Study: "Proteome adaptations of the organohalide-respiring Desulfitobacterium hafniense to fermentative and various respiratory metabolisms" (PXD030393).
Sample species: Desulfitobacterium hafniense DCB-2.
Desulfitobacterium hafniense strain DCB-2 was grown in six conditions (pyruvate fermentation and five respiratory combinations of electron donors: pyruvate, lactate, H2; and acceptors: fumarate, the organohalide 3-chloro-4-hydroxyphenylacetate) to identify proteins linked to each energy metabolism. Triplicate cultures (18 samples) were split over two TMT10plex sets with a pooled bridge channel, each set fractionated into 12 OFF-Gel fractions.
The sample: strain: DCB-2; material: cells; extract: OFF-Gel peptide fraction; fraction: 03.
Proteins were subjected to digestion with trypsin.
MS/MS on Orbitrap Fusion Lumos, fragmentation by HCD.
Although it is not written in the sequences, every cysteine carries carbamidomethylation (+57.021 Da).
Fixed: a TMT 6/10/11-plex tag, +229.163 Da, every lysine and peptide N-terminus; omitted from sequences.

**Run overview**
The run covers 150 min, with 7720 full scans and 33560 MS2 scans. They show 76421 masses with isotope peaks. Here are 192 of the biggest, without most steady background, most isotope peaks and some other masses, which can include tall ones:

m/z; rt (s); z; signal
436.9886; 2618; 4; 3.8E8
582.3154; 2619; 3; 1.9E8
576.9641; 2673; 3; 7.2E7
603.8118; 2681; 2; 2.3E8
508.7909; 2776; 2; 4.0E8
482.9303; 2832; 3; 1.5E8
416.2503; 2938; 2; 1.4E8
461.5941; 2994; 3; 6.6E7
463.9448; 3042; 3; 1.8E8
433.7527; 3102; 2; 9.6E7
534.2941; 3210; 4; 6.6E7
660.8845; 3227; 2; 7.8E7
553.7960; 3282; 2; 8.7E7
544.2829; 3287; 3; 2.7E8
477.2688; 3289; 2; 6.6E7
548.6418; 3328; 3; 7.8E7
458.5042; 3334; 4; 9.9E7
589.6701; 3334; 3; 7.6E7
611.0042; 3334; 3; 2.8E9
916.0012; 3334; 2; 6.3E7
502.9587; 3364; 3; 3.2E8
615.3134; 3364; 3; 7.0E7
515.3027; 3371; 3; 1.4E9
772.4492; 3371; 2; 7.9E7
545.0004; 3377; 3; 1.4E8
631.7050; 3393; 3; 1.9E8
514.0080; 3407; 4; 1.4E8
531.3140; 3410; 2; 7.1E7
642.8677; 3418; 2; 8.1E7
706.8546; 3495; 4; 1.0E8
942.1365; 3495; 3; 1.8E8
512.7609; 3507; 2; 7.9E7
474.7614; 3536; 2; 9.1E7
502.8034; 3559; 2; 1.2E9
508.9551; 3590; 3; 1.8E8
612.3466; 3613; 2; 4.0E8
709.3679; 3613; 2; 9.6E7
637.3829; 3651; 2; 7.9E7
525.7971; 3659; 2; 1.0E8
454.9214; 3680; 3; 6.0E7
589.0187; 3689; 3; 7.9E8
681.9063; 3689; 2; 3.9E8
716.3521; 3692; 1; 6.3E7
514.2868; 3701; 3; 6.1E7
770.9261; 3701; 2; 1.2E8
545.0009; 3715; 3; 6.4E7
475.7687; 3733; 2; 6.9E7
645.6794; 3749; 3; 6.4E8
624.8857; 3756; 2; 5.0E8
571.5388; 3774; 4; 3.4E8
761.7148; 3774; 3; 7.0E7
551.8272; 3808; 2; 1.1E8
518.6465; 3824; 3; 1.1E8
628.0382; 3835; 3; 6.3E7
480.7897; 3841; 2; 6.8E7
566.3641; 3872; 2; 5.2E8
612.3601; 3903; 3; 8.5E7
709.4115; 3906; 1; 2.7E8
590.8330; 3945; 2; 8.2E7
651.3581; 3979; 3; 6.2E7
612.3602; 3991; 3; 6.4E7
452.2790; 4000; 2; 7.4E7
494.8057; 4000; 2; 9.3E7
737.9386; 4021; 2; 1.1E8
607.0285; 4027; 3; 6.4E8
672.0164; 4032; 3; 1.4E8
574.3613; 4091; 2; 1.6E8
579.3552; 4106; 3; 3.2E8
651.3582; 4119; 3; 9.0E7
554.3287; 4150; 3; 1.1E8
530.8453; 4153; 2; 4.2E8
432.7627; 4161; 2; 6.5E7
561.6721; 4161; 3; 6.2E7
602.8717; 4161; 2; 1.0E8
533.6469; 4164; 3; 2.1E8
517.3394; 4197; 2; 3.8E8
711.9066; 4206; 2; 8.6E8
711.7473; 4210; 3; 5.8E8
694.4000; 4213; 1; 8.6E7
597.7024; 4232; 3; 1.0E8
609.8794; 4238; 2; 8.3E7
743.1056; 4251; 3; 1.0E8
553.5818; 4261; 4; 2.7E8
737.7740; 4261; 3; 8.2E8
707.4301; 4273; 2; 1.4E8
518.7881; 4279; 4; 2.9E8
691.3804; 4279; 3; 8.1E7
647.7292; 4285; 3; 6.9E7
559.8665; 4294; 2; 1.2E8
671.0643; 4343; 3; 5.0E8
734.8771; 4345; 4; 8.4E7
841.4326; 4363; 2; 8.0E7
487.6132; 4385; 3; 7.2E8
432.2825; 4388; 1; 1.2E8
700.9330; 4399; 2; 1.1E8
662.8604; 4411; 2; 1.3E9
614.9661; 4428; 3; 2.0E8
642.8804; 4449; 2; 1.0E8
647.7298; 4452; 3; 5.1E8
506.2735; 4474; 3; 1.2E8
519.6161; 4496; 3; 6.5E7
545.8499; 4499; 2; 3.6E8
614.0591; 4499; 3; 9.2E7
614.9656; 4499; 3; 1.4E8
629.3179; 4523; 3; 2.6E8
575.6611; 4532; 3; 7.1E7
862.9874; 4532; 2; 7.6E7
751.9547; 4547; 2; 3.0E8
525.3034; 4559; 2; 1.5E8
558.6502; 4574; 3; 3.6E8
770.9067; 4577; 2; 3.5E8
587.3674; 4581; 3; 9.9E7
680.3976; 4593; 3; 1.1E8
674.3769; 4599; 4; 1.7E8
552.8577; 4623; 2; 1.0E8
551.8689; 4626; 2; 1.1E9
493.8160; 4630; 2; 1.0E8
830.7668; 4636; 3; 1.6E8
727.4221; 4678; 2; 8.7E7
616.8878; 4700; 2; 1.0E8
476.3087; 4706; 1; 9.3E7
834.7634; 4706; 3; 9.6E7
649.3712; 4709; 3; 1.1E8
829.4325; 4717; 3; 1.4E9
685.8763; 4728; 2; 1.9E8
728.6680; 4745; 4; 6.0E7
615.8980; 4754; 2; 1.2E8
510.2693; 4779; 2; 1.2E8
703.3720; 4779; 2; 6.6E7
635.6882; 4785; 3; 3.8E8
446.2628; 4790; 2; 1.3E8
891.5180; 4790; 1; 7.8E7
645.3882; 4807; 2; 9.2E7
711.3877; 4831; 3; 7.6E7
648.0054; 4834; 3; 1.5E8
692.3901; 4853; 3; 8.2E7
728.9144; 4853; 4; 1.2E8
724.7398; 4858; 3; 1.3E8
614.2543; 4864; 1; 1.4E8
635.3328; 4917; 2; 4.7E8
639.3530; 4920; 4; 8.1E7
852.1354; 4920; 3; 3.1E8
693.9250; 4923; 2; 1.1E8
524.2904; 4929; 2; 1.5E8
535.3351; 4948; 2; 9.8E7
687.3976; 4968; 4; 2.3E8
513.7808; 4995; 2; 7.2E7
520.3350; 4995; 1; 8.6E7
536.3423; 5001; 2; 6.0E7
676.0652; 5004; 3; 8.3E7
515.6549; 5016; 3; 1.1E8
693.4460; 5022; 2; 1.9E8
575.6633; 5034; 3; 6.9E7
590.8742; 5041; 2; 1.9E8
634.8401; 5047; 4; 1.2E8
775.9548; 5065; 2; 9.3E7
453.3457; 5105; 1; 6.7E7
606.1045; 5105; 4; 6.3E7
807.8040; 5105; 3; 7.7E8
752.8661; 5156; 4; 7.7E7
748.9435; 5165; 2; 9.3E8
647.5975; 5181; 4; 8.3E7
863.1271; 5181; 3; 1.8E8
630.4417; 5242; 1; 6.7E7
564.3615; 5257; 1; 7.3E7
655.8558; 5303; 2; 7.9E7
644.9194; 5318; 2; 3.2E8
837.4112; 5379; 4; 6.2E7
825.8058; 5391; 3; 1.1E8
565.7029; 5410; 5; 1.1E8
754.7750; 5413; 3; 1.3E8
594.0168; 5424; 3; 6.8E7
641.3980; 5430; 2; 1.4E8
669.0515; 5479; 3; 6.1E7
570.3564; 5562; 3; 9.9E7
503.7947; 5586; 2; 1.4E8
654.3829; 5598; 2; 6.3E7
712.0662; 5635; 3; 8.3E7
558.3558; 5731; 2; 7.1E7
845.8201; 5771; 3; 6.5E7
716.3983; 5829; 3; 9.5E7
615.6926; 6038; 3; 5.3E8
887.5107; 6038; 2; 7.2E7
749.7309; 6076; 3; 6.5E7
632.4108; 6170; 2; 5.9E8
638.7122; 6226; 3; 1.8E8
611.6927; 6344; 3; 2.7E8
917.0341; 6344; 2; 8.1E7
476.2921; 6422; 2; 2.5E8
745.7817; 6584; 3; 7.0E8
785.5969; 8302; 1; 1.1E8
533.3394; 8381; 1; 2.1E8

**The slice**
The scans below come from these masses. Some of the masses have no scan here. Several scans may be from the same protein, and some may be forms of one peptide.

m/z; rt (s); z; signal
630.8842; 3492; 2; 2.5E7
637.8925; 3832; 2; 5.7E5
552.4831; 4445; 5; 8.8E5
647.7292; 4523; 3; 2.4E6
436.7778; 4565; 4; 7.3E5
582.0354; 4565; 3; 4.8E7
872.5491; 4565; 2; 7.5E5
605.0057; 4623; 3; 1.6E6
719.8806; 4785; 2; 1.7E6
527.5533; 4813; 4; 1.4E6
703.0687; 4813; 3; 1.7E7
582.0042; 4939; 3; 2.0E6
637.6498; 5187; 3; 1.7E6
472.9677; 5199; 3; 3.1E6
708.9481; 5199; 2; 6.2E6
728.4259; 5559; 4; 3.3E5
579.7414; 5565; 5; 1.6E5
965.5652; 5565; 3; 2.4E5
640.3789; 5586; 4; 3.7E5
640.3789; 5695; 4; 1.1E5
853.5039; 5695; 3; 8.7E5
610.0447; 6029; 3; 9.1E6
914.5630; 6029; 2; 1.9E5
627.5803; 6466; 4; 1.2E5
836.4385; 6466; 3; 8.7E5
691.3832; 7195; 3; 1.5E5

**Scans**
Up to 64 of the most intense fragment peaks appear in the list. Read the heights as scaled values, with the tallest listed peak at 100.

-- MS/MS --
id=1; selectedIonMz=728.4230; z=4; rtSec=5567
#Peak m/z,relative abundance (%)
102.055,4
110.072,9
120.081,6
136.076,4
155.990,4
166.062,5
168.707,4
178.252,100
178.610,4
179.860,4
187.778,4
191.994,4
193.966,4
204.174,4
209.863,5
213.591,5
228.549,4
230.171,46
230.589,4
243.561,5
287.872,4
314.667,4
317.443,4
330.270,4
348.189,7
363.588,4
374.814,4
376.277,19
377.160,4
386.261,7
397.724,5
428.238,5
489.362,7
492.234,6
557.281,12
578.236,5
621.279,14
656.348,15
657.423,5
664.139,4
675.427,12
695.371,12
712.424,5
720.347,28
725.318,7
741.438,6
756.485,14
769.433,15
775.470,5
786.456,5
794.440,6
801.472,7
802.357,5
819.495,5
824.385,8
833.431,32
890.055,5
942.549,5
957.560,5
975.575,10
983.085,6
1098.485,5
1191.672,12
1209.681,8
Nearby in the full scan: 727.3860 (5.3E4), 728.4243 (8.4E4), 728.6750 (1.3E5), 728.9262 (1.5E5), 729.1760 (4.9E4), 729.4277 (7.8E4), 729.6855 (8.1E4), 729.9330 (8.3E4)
Suggested sequence: M(ox)DEVLIGEVIKPH(ox)GVQGEIK, probability 20%; M(ox)DEVLIGEVIKP(ox)HGVQGEIK, probability 20%
The fragments leave the site open.
Labelled peaks under the best match:
m/z 102.055: immonium E
m/z 110.072: immonium H
m/z 230.171: intact tag
m/z 376.277: y1
m/z 428.238: b2-CH4SO
m/z 489.362: y2
m/z 492.234: b2
m/z 557.281: b3-CH4SO
m/z 621.279: b3
m/z 656.348: b4-CH4SO
m/z 675.427: y4
m/z 712.424: p-CH4SO++++
m/z 720.347: b4
m/z 769.433: b5-CH4SO
m/z 786.456: y5-NH3
m/z 833.431: b5
m/z 890.055: y12++
m/z 942.549: y7-NH3
m/z 983.085: y14++
m/z 1191.672: y9-H2O
m/z 1209.681: y9

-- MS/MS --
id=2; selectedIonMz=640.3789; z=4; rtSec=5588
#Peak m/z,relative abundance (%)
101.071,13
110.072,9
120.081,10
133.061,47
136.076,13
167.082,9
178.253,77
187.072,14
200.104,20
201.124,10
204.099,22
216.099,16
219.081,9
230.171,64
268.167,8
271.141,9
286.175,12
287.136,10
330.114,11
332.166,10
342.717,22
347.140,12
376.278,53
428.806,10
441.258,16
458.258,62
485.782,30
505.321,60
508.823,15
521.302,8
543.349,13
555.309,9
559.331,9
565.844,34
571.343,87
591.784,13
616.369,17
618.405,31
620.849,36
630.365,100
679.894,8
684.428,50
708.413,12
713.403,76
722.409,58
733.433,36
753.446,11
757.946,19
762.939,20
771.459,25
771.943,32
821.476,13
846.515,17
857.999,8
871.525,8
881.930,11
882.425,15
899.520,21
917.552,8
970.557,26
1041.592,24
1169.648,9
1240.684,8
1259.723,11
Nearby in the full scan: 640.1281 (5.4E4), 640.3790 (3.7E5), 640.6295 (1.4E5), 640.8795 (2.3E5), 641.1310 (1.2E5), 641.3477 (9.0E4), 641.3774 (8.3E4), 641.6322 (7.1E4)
Suggested sequence: KGIVCNEPSVVAIDIEK, probability 99%
Labelled peaks:
m/z 230.171: intact tag
m/z 268.167: int. SVV-H2O
m/z 286.175: int. SVV
m/z 376.278: y1
m/z 428.806: b4++
m/z 505.321: y2
m/z 508.823: b5++
m/z 565.844: b6++
m/z 618.405: y3
m/z 630.365: b7++
m/z 713.403: b9-H2O++
m/z 722.409: b9++
m/z 733.433: y4
m/z 762.939: b10-H2O++
m/z 771.943: b10++
m/z 821.476: b11++
m/z 846.515: y5
m/z 917.552: y6
m/z 1259.723: b7

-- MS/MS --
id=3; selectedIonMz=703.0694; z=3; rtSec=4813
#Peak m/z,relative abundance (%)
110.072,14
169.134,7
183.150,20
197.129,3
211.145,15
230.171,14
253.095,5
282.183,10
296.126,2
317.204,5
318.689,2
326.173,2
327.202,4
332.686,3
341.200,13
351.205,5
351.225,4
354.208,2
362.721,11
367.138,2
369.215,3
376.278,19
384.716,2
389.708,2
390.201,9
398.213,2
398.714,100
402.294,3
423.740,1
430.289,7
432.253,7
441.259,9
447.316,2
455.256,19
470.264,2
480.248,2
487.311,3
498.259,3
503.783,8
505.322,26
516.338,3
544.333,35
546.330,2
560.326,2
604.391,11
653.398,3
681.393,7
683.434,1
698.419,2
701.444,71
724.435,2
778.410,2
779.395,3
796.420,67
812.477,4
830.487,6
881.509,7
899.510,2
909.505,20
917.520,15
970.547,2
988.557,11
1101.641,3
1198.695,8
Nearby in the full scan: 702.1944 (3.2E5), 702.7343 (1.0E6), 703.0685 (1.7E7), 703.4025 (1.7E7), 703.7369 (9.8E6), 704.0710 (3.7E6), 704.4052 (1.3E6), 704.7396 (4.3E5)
Suggested sequence: SINHDIPLASEPVEK, probability 99%
Labelled peaks:
m/z 110.072: immonium H
m/z 169.134: int. PV-CO
m/z 183.150: int. IP-CO
m/z 197.129: int. PV
m/z 211.145: int. IP
m/z 230.171: intact tag
m/z 253.095: int. HD
m/z 282.183: int. PLA
m/z 317.204: b1
m/z 326.173: int. DIP
m/z 332.686: b4-NH3++
m/z 341.200: b4++
m/z 351.225: y4++
m/z 367.138: int. NHD
m/z 369.215: int. PLAS
m/z 376.278: y1
m/z 389.708: b5-H2O++
m/z 390.201: b5-NH3++
m/z 398.714: b5++
m/z 402.294: a2
m/z 430.289: b2
m/z 455.256: b6++
m/z 487.311: y2-H2O
m/z 498.259: int. PLASE
m/z 503.783: b7++
m/z 505.322: y2
m/z 516.338: a3
m/z 544.333: b3
m/z 560.326: b8++
m/z 604.391: y3
m/z 653.398: a4
m/z 681.393: b4
m/z 683.434: y4-H2O
m/z 701.444: y4
m/z 778.410: b5-H2O
m/z 779.395: b5-NH3
m/z 796.420: b5
m/z 812.477: y5-H2O
m/z 830.487: y5
m/z 881.509: a6
m/z 899.510: y6-H2O
m/z 909.505: b6
m/z 917.520: y6
m/z 970.547: y7-H2O
m/z 988.557: y7
m/z 1101.641: y8
m/z 1198.695: y9

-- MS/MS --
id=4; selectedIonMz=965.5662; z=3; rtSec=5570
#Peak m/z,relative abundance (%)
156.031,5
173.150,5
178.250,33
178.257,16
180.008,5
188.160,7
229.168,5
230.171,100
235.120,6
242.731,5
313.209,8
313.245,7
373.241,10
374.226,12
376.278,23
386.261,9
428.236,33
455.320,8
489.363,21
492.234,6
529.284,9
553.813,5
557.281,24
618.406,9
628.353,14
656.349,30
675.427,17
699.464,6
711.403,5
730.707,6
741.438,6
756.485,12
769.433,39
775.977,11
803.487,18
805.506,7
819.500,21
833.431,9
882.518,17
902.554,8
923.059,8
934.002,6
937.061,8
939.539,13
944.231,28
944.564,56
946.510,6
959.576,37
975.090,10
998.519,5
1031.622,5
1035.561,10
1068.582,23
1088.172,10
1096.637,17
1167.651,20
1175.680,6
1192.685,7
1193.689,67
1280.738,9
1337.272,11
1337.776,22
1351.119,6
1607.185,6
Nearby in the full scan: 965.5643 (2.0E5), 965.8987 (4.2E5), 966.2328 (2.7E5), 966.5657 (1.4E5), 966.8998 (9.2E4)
Suggested sequence: M(ox)DEVLIGEVIKPHGVQGEIK, probability 99%
Labelled peaks:
m/z 230.171: intact tag
m/z 376.278: y1
m/z 428.236: b2-CH4SO
m/z 489.363: y2
m/z 492.234: b2
m/z 557.281: b3-CH4SO
m/z 618.406: y3
m/z 656.349: b4-CH4SO
m/z 675.427: y4
m/z 699.464: int. EVIK
m/z 769.433: b5-CH4SO
m/z 775.977: y10++
m/z 803.487: y5
m/z 833.431: b5
m/z 882.518: b6-CH4SO
m/z 902.554: y6
m/z 939.539: b7-CH4SO
m/z 944.231: p-CH4SO+++
m/z 944.564: p-CH4SO+++ isotope
m/z 946.510: b6
m/z 959.576: y7
m/z 975.090: y14++
m/z 1031.622: y15++
m/z 1068.582: b8-CH4SO
m/z 1088.172: y16++
m/z 1096.637: y8
m/z 1167.651: b9-CH4SO
m/z 1175.680: y9-H2O
m/z 1193.689: y9
m/z 1280.738: b10-CH4SO

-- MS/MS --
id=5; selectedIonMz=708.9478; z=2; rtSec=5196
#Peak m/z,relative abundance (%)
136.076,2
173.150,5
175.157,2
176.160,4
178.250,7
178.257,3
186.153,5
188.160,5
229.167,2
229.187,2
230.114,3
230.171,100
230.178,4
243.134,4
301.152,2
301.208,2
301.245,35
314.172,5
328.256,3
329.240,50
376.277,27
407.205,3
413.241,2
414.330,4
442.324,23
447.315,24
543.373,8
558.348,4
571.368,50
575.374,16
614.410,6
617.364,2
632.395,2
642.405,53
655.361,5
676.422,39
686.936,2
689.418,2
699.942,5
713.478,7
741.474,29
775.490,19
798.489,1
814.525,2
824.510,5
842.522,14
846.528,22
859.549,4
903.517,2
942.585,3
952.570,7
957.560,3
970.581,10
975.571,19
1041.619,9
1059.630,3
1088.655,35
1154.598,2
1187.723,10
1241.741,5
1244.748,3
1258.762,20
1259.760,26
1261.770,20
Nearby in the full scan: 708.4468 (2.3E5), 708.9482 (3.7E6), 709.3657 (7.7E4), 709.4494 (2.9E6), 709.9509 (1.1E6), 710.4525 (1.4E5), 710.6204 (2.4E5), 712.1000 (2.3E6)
Suggested sequence: VLEAVTQAK, probability 99%
Labelled peaks:
m/z 230.114: int. TQ
m/z 230.171: intact tag
m/z 243.134: int. LE
m/z 301.152: int. TQA
m/z 301.245: a1
m/z 314.172: int. LEA
m/z 329.240: b1
m/z 376.277: y1
m/z 413.241: int. LEAV
m/z 414.330: a2
m/z 442.324: b2
m/z 447.315: y2
m/z 543.373: a3
m/z 558.348: y3-NH3
m/z 571.368: b3
m/z 575.374: y3
m/z 614.410: a4
m/z 642.405: b4
m/z 676.422: y4
m/z 699.942: p-H2O++
m/z 713.478: a5
m/z 741.474: b5
m/z 775.490: y5
m/z 814.525: a6
m/z 824.510: b6-H2O
m/z 842.522: b6
m/z 846.528: y6
m/z 942.585: a7
m/z 952.570: b7-H2O
m/z 957.560: y7-H2O
m/z 970.581: b7
m/z 975.571: y7
m/z 1041.619: b8
m/z 1088.655: y8

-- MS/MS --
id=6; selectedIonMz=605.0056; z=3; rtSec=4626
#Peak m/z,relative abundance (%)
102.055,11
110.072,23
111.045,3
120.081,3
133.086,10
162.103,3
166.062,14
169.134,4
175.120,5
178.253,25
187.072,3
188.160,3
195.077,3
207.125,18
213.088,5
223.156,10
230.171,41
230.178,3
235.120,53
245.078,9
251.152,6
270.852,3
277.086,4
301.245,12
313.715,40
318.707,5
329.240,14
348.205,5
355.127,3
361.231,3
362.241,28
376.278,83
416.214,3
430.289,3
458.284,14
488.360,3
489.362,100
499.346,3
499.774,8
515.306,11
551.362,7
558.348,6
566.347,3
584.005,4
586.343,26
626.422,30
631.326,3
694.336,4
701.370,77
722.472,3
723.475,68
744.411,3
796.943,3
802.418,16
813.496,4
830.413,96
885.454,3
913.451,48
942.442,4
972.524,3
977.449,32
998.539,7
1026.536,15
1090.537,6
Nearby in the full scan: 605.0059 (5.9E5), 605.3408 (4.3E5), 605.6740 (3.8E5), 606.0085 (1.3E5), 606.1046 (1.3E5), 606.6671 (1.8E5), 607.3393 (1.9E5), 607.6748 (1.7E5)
Suggested sequence: VEGADEM(ox)IPHIK, probability 99%
Labelled peaks:
m/z 102.055: immonium E
m/z 110.072: immonium H
m/z 187.072: int. EG
m/z 207.125: int. PH-CO
m/z 223.156: int. HI-CO
m/z 230.171: intact tag
m/z 235.120: int. PH
m/z 245.078: int. DE
m/z 251.152: int. HI
m/z 277.086: int. EM(ox)
m/z 301.245: a1
m/z 313.715: y3++
m/z 329.240: b1
m/z 348.205: int. IPH
m/z 362.241: y4++
m/z 376.278: y1
m/z 430.289: a2
m/z 458.284: b2
m/z 489.362: y2
m/z 515.306: b3
m/z 558.348: a4
m/z 586.343: b4
m/z 626.422: y3
m/z 701.370: b5
m/z 723.475: y4
m/z 802.418: a6
m/z 830.413: b6
m/z 913.451: b7-CH4SO
m/z 977.449: b7
m/z 1026.536: b8-CH4SO
m/z 1090.537: b8

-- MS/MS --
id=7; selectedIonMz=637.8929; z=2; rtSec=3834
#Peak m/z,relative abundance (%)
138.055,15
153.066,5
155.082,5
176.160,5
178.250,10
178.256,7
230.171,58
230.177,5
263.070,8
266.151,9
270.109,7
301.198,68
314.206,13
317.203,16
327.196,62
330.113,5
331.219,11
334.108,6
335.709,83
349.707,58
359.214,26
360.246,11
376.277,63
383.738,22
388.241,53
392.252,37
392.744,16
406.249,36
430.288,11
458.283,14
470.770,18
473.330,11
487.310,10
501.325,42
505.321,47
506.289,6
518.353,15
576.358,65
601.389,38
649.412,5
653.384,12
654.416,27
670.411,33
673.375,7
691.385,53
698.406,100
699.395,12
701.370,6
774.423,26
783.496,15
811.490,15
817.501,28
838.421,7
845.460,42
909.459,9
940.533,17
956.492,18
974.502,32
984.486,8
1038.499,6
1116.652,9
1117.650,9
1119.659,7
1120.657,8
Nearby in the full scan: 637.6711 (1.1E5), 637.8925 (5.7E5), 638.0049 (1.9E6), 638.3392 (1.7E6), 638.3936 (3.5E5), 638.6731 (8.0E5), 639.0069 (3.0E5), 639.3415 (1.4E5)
Suggested sequence: EVPASSVK, probability 90%
Labelled peaks:
m/z 230.171: intact tag
m/z 331.219: a1
m/z 359.214: b1
m/z 376.277: y1
m/z 430.288: a2
m/z 458.283: b2
m/z 649.412: y4
m/z 817.501: y6

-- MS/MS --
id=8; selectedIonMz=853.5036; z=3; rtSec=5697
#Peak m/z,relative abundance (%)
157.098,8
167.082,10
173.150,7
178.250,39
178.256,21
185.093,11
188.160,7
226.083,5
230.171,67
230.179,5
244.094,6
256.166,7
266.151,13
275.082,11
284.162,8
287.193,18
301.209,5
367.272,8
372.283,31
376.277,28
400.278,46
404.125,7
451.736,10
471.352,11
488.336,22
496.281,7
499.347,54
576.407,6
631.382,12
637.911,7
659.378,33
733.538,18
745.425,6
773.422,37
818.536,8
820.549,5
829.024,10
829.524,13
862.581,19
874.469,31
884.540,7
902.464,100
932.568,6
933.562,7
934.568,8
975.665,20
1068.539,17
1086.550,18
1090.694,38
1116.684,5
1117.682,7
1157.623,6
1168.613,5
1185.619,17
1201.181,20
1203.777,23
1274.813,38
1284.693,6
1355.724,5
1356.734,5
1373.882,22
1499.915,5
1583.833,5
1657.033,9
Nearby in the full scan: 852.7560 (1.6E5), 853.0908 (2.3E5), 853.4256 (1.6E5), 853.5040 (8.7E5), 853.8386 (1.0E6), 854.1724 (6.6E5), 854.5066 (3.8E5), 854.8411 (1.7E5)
Suggested sequence: GIVCNEPSVVAIDIEKK, probability 99%
Labelled peaks:
m/z 157.098: int. PS-CO
m/z 167.082: int. PS-H2O
m/z 185.093: int. PS
m/z 226.083: int. NE-H2O
m/z 230.171: intact tag
m/z 244.094: int. NE
m/z 266.151: int. PSV-H2O
m/z 275.082: int. CN
m/z 284.162: int. PSV
m/z 287.193: b1
m/z 367.272: y2++
m/z 372.283: a2
m/z 376.277: y1
m/z 400.278: b2
m/z 404.125: int. CNE
m/z 471.352: a3
m/z 488.336: y4++
m/z 499.347: b3
m/z 631.382: a4
m/z 637.911: y7++
m/z 659.378: b4
m/z 733.538: y2
m/z 745.425: a5
m/z 773.422: b5
m/z 829.024: y11++
m/z 829.524: y11++ isotope
m/z 862.581: y3
m/z 874.469: a6
m/z 884.540: y12-H2O++
m/z 902.464: b6
m/z 975.665: y4
m/z 1068.539: b8-H2O
m/z 1086.550: b8
m/z 1090.694: y5
m/z 1157.623: a9
m/z 1185.619: b9
m/z 1203.777: y6
m/z 1274.813: y7
m/z 1284.693: b10
m/z 1355.724: b11
m/z 1356.734: b11 isotope
m/z 1373.882: y8
m/z 1583.833: b13
m/z 1657.033: y11

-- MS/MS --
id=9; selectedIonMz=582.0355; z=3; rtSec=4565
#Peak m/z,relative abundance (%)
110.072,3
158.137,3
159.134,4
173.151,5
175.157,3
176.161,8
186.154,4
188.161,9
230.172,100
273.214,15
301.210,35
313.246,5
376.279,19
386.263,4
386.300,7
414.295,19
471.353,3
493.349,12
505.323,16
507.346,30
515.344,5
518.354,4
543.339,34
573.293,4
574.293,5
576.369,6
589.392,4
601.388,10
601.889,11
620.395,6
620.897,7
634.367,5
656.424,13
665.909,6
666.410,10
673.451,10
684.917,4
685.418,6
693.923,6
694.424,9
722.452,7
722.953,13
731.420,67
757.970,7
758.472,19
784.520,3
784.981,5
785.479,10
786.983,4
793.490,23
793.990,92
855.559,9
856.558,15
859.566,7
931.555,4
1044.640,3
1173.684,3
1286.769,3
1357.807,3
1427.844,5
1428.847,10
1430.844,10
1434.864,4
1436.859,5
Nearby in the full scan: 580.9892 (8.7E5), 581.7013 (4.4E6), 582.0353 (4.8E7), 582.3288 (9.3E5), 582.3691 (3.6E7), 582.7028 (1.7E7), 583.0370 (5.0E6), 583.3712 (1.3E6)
Suggested sequence: AIELKPEEK, probability 99%
Labelled peaks:
m/z 230.172: intact tag
m/z 273.214: a1
m/z 301.210: b1
m/z 376.279: y1
m/z 386.300: a2
m/z 414.295: b2
m/z 505.323: y2
m/z 507.346: b5++
m/z 515.344: a3
m/z 543.339: b3
m/z 601.388: y6++
m/z 601.889: y6++ isotope
m/z 620.395: b7++
m/z 620.897: b7++ isotope
m/z 634.367: y3
m/z 656.424: b4
m/z 665.909: y7++
m/z 666.410: y7++ isotope
m/z 684.917: b8++
m/z 722.452: y8++
m/z 731.420: y4

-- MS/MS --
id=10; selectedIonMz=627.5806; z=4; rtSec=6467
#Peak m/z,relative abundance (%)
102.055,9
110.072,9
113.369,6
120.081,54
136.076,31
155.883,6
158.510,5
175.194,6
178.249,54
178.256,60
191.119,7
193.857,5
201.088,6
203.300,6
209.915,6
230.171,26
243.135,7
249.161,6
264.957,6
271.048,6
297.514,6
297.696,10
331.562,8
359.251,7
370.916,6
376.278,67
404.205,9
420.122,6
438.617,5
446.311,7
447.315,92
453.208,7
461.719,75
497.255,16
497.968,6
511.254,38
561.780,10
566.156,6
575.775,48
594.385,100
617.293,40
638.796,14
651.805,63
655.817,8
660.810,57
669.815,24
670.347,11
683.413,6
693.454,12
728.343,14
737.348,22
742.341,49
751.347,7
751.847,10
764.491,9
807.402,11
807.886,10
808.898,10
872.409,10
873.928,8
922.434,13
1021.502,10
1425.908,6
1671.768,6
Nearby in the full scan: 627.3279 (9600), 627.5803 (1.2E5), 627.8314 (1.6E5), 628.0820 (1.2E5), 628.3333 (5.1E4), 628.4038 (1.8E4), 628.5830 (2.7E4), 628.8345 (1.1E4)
Suggested sequence: YNYHDVETSYLEAVFAK, probability 99%
Labelled peaks:
m/z 102.055: immonium E
m/z 110.072: immonium H
m/z 120.081: immonium F
m/z 136.076: immonium Y
m/z 201.088: int. EA
m/z 230.171: intact tag
m/z 243.135: int. LE
m/z 297.696: y3++
m/z 359.251: y1-NH3
m/z 376.278: y1
m/z 404.205: b4++
m/z 447.315: y2
m/z 453.208: b5-NH3++
m/z 461.719: b5++
m/z 511.254: b6++
m/z 575.775: b7++
m/z 594.385: y3
m/z 617.293: b8-H2O++
m/z 660.810: b9-H2O++
m/z 669.815: b9++
m/z 670.347: b3
m/z 693.454: y4
m/z 742.341: b10-H2O++
m/z 751.347: b10++
m/z 751.847: b10++ isotope
m/z 764.491: y5
m/z 807.402: b4
m/z 807.886: b11++
m/z 872.409: b12++
m/z 922.434: b5
m/z 1021.502: b6

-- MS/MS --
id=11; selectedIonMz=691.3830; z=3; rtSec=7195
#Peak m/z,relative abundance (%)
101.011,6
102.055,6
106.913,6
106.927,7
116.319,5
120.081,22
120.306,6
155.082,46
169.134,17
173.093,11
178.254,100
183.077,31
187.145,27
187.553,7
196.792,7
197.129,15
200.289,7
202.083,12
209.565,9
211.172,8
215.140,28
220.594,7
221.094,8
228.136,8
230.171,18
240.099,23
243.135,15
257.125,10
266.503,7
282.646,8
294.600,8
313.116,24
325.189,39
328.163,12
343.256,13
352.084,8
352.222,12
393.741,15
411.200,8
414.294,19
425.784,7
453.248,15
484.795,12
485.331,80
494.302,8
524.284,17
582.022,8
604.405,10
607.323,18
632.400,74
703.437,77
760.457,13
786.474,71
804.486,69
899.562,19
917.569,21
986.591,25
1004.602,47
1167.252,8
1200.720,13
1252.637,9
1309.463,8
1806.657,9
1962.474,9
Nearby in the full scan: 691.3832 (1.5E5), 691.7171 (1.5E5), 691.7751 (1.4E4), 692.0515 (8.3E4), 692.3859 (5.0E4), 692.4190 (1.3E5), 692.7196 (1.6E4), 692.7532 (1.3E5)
Suggested sequence: no reliable match

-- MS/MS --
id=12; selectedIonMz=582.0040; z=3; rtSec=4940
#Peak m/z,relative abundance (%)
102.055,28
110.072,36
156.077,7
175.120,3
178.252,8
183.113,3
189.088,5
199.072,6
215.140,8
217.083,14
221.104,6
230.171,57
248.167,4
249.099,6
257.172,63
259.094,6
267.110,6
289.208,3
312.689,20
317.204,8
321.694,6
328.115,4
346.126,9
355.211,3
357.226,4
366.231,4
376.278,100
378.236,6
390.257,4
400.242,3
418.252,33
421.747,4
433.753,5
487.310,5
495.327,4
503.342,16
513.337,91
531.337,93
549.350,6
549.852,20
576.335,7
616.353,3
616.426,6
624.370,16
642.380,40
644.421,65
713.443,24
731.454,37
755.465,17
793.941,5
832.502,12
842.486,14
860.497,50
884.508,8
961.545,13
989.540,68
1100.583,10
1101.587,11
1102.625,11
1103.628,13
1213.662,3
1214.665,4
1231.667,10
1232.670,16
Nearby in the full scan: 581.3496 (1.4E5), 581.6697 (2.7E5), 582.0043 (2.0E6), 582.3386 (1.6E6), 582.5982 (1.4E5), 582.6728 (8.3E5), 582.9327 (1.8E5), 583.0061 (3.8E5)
Suggested sequence: STLISEELEHK, probability 99%
Labelled peaks:
m/z 102.055: immonium E
m/z 110.072: immonium H
m/z 189.088: int. SE-CO
m/z 199.072: int. SE-H2O
m/z 215.140: int. TL
m/z 217.083: int. SE
m/z 230.171: intact tag
m/z 249.099: int. EH-H2O
m/z 257.172: y2++
m/z 259.094: int. EE
m/z 267.110: int. EH
m/z 289.208: a1
m/z 312.689: y3-H2O++
m/z 317.204: b1
m/z 321.694: y3++
m/z 328.115: int. SEE-H2O
m/z 346.126: int. SEE
m/z 376.278: y1
m/z 378.236: y4++
m/z 390.257: a2
m/z 400.242: b2-H2O
m/z 418.252: b2
m/z 433.753: y5-H2O++
m/z 495.327: y2-H2O
m/z 503.342: a3
m/z 513.337: y2
m/z 531.337: b3
m/z 576.335: p-NH3+++
m/z 616.426: a4
m/z 624.370: y3-H2O
m/z 642.380: y3
m/z 644.421: b4
m/z 713.443: b5-H2O
m/z 731.454: b5
m/z 755.465: y4
m/z 832.502: a6
m/z 842.486: b6-H2O
m/z 860.497: b6
m/z 884.508: y5
m/z 961.545: a7
m/z 989.540: b7
m/z 1100.583: y7
m/z 1101.587: y7 isotope
m/z 1102.625: b8
m/z 1103.628: b8 isotope
m/z 1213.662: y8
m/z 1214.665: y8 isotope
m/z 1231.667: b9

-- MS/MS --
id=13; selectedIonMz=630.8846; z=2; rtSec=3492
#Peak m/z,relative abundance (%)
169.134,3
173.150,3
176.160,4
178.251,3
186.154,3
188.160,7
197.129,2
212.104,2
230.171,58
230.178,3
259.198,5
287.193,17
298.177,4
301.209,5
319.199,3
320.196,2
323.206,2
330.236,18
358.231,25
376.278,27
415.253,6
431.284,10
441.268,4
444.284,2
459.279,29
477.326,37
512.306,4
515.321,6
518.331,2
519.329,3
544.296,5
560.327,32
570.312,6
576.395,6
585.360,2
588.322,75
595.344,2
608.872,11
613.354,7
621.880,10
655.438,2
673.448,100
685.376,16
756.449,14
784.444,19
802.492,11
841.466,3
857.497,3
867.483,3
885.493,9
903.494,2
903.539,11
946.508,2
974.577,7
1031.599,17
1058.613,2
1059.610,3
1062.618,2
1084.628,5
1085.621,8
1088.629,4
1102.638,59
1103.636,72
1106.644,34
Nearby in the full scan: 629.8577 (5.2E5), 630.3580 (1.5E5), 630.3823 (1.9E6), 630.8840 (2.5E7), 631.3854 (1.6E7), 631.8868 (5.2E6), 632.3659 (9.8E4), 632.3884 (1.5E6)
Suggested sequence: GATEPVTK, probability 99%
Labelled peaks:
m/z 169.134: int. PV-CO
m/z 197.129: int. PV
m/z 230.171: intact tag
m/z 259.198: a1
m/z 287.193: b1
m/z 298.177: int. PVT
m/z 330.236: a2
m/z 358.231: b2
m/z 376.278: y1
m/z 431.284: a3
m/z 441.268: b3-H2O
m/z 459.279: b3
m/z 477.326: y2
m/z 560.327: a4
m/z 570.312: b4-H2O
m/z 576.395: y3
m/z 588.322: b4
m/z 621.880: p-H2O++
m/z 655.438: y4-H2O
m/z 673.448: y4
m/z 685.376: b5
m/z 756.449: a6
m/z 784.444: b6
m/z 802.492: y5
m/z 857.497: a7
m/z 867.483: b7-H2O
m/z 885.493: b7
m/z 903.539: y6
m/z 974.577: y7

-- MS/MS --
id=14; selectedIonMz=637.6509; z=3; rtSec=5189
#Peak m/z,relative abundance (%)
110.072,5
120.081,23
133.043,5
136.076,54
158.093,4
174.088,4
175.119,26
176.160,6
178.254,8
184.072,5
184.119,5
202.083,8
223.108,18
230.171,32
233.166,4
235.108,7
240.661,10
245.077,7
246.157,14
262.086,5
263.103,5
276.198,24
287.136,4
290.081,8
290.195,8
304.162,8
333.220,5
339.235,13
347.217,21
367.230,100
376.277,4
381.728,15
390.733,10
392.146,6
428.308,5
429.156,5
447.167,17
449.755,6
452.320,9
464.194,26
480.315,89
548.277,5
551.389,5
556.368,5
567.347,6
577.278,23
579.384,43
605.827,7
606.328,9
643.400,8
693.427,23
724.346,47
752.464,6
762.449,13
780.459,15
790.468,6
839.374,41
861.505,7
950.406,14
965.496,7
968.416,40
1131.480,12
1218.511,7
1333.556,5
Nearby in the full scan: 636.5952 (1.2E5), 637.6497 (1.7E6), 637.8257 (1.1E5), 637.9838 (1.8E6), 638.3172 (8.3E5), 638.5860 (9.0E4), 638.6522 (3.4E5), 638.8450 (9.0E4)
Suggested sequence: HLVNSYEDFLCER, probability 99%
Labelled peaks:
m/z 110.072: immonium H
m/z 120.081: immonium F
m/z 133.043: immonium C(cam)
m/z 136.076: immonium Y
m/z 158.093: y1-NH3
m/z 174.088: int. NS-CO
m/z 175.119: y1
m/z 184.072: int. NS-H2O
m/z 184.119: b1++
m/z 202.083: int. NS
m/z 230.171: intact tag
m/z 235.108: int. DF-CO
m/z 240.661: b2++
m/z 245.077: int. ED
m/z 262.086: int. CE-CO
m/z 263.103: int. DF
m/z 287.136: y2-NH3
m/z 290.081: int. CE
m/z 290.195: b3++
m/z 304.162: y2
m/z 339.235: a1
m/z 347.217: b4++
m/z 367.230: b1
m/z 381.728: b5-H2O++
m/z 390.733: b5++
m/z 392.146: int. EDF
m/z 447.167: y3-NH3
m/z 452.320: a2
m/z 464.194: y3
m/z 480.315: b2
m/z 551.389: a3
m/z 577.278: y4
m/z 579.384: b3
m/z 693.427: b4
m/z 724.346: y5
m/z 752.464: a5
m/z 762.449: b5-H2O
m/z 780.459: b5
m/z 839.374: y6
m/z 950.406: y7-H2O
m/z 968.416: y7
m/z 1131.480: y8
m/z 1218.511: y9

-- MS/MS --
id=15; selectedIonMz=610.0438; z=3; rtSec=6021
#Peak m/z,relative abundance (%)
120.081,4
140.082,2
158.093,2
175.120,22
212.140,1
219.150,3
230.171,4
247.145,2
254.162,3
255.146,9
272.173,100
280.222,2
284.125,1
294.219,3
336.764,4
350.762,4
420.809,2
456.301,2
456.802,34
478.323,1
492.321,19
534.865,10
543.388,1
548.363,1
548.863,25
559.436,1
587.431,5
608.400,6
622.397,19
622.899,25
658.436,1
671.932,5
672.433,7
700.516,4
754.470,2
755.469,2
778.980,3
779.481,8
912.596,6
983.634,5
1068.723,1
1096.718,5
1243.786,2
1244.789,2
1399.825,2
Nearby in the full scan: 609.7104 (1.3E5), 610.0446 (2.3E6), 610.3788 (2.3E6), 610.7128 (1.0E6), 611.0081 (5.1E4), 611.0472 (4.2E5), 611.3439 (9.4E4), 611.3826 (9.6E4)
Suggested sequence: KLPDALFVVDPR, probability 99%
Labelled peaks:
m/z 120.081: immonium F
m/z 158.093: y1-NH3
m/z 175.120: y1
m/z 219.150: int. FV-CO
m/z 230.171: intact tag
m/z 247.145: int. FV
m/z 254.162: y2-H2O
m/z 255.146: y2-NH3
m/z 272.173: y2
m/z 284.125: int. PDA
m/z 294.219: b1++
m/z 350.762: b2++
m/z 456.802: b4++
m/z 492.321: b5++
m/z 548.863: b6++
m/z 559.436: a1
m/z 587.431: b1
m/z 622.397: b7++
m/z 622.899: b7++ isotope
m/z 671.932: b8++
m/z 672.433: b8++ isotope
m/z 700.516: b2
m/z 778.980: b10++
m/z 912.596: b4
m/z 983.634: b5
m/z 1068.723: a6
m/z 1096.718: b6
m/z 1243.786: b7
m/z 1244.789: b7 isotope

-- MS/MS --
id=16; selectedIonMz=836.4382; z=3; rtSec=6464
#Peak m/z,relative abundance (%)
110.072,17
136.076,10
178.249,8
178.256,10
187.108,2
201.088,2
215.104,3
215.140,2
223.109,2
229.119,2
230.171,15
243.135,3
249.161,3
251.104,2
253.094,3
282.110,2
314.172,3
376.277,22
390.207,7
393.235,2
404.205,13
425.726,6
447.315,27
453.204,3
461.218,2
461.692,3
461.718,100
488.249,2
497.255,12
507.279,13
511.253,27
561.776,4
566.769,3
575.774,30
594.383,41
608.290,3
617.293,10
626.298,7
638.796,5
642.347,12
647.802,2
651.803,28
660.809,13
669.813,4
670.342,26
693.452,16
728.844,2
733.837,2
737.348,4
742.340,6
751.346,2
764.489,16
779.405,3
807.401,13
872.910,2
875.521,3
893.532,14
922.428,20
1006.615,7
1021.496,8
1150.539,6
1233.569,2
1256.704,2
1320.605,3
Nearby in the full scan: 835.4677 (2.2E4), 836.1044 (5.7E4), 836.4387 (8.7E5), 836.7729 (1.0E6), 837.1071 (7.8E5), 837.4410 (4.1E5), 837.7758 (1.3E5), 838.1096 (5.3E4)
Same neutral mass as scan 10, in a different charge state and at about the same time. Recurring here: that scan's b7++, b9++, b10++, y1, y2, y3, y4 and y5.
Suggested sequence: YNYHDVETSYLEAVFAK, probability 99%
Labelled peaks:
m/z 110.072: immonium H
m/z 136.076: immonium Y
m/z 187.108: int. DV-CO
m/z 201.088: int. EA
m/z 215.104: int. DV
m/z 215.140: int. LE-CO
m/z 223.109: int. SY-CO
m/z 229.119: int. VE
m/z 230.171: intact tag
m/z 243.135: int. LE
m/z 251.104: int. SY
m/z 253.094: int. HD
m/z 314.172: int. LEA
m/z 376.277: y1
m/z 393.235: b1
m/z 404.205: b4++
m/z 447.315: y2
m/z 453.204: b5-NH3++
m/z 461.718: b5++
m/z 507.279: b2
m/z 511.253: b6++
m/z 566.769: b7-H2O++
m/z 575.774: b7++
m/z 594.383: y3
m/z 617.293: b8-H2O++
m/z 626.298: b8++
m/z 642.347: a3
m/z 660.809: b9-H2O++
m/z 669.813: b9++
m/z 670.342: b3
m/z 693.452: y4
m/z 742.340: b10-H2O++
m/z 751.346: b10++
m/z 764.489: y5
m/z 779.405: a4
m/z 807.401: b4
m/z 875.521: y6-H2O
m/z 893.532: y6
m/z 922.428: b5
m/z 1006.615: y7
m/z 1021.496: b6
m/z 1150.539: b7
m/z 1233.569: b8-H2O
m/z 1256.704: y9
m/z 1320.605: b9-H2O

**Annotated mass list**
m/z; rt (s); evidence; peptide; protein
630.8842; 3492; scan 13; GATEPVTK; rplV
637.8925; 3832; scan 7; EVPASSVK; Copper-exporting P-type ATPase (B8FRI3)
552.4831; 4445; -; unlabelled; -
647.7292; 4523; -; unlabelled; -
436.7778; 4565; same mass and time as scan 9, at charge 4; AIELKPEEK; Putative aminopeptidase (B8FTI6)
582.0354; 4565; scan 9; AIELKPEEK; Putative aminopeptidase (B8FTI6)
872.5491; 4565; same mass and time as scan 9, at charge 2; AIELKPEEK; Putative aminopeptidase (B8FTI6)
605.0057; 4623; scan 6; VEGADEM(ox)IPHIK; panB
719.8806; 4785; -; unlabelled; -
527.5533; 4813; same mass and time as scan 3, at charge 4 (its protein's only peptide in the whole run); SINHDIPLASEPVEK; Uncharacterized protein (B8G024) (rests on one peptide)
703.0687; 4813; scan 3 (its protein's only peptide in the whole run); SINHDIPLASEPVEK; Uncharacterized protein (B8G024) (rests on one peptide)
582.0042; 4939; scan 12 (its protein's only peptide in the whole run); STLISEELEHK; ABC transporter related (B8FXF2) (rests on one peptide)
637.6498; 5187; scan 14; HLVNSYEDFLCER; Radical SAM domain protein (B8FUS6)
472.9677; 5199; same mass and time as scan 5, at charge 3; VLEAVTQAK; Proton-translocating NADH-quinone oxidoreductase, chain M (B8FRJ8)
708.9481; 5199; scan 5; VLEAVTQAK; Proton-translocating NADH-quinone oxidoreductase, chain M (B8FRJ8)
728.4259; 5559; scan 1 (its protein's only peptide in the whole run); M(ox)DEVLIGEVIKPH(ox)GVQGEIK (only a guess); rimM, if the peptide is right (rests on one peptide)
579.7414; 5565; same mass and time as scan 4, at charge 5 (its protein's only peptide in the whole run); M(ox)DEVLIGEVIKPHGVQGEIK; rimM (rests on one peptide)
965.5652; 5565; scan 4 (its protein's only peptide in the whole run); M(ox)DEVLIGEVIKPHGVQGEIK; rimM (rests on one peptide)
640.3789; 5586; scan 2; KGIVCNEPSVVAIDIEK; mreB
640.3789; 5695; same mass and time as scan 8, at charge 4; GIVCNEPSVVAIDIEKK; mreB
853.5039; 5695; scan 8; GIVCNEPSVVAIDIEKK; mreB
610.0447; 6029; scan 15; KLPDALFVVDPR; rpsB
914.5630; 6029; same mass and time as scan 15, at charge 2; KLPDALFVVDPR; rpsB
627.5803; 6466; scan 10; YNYHDVETSYLEAVFAK; Radical SAM domain protein (B8FUS6)
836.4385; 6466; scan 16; YNYHDVETSYLEAVFAK; Radical SAM domain protein (B8FUS6)
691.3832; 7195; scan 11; unlabelled; -

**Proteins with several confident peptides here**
- Scans 2 and 8: 2 peptides of Cell shape-determining protein MreB (mreB, B8FVF4). These scans cover residues 23-40 of its 338 residues.
- Scans 10, 14 and 16: 2 peptides of Radical SAM domain protein (Dhaf_4341, B8FUS6). These scans cover residues 67-79 and 494-510 of its 618 residues.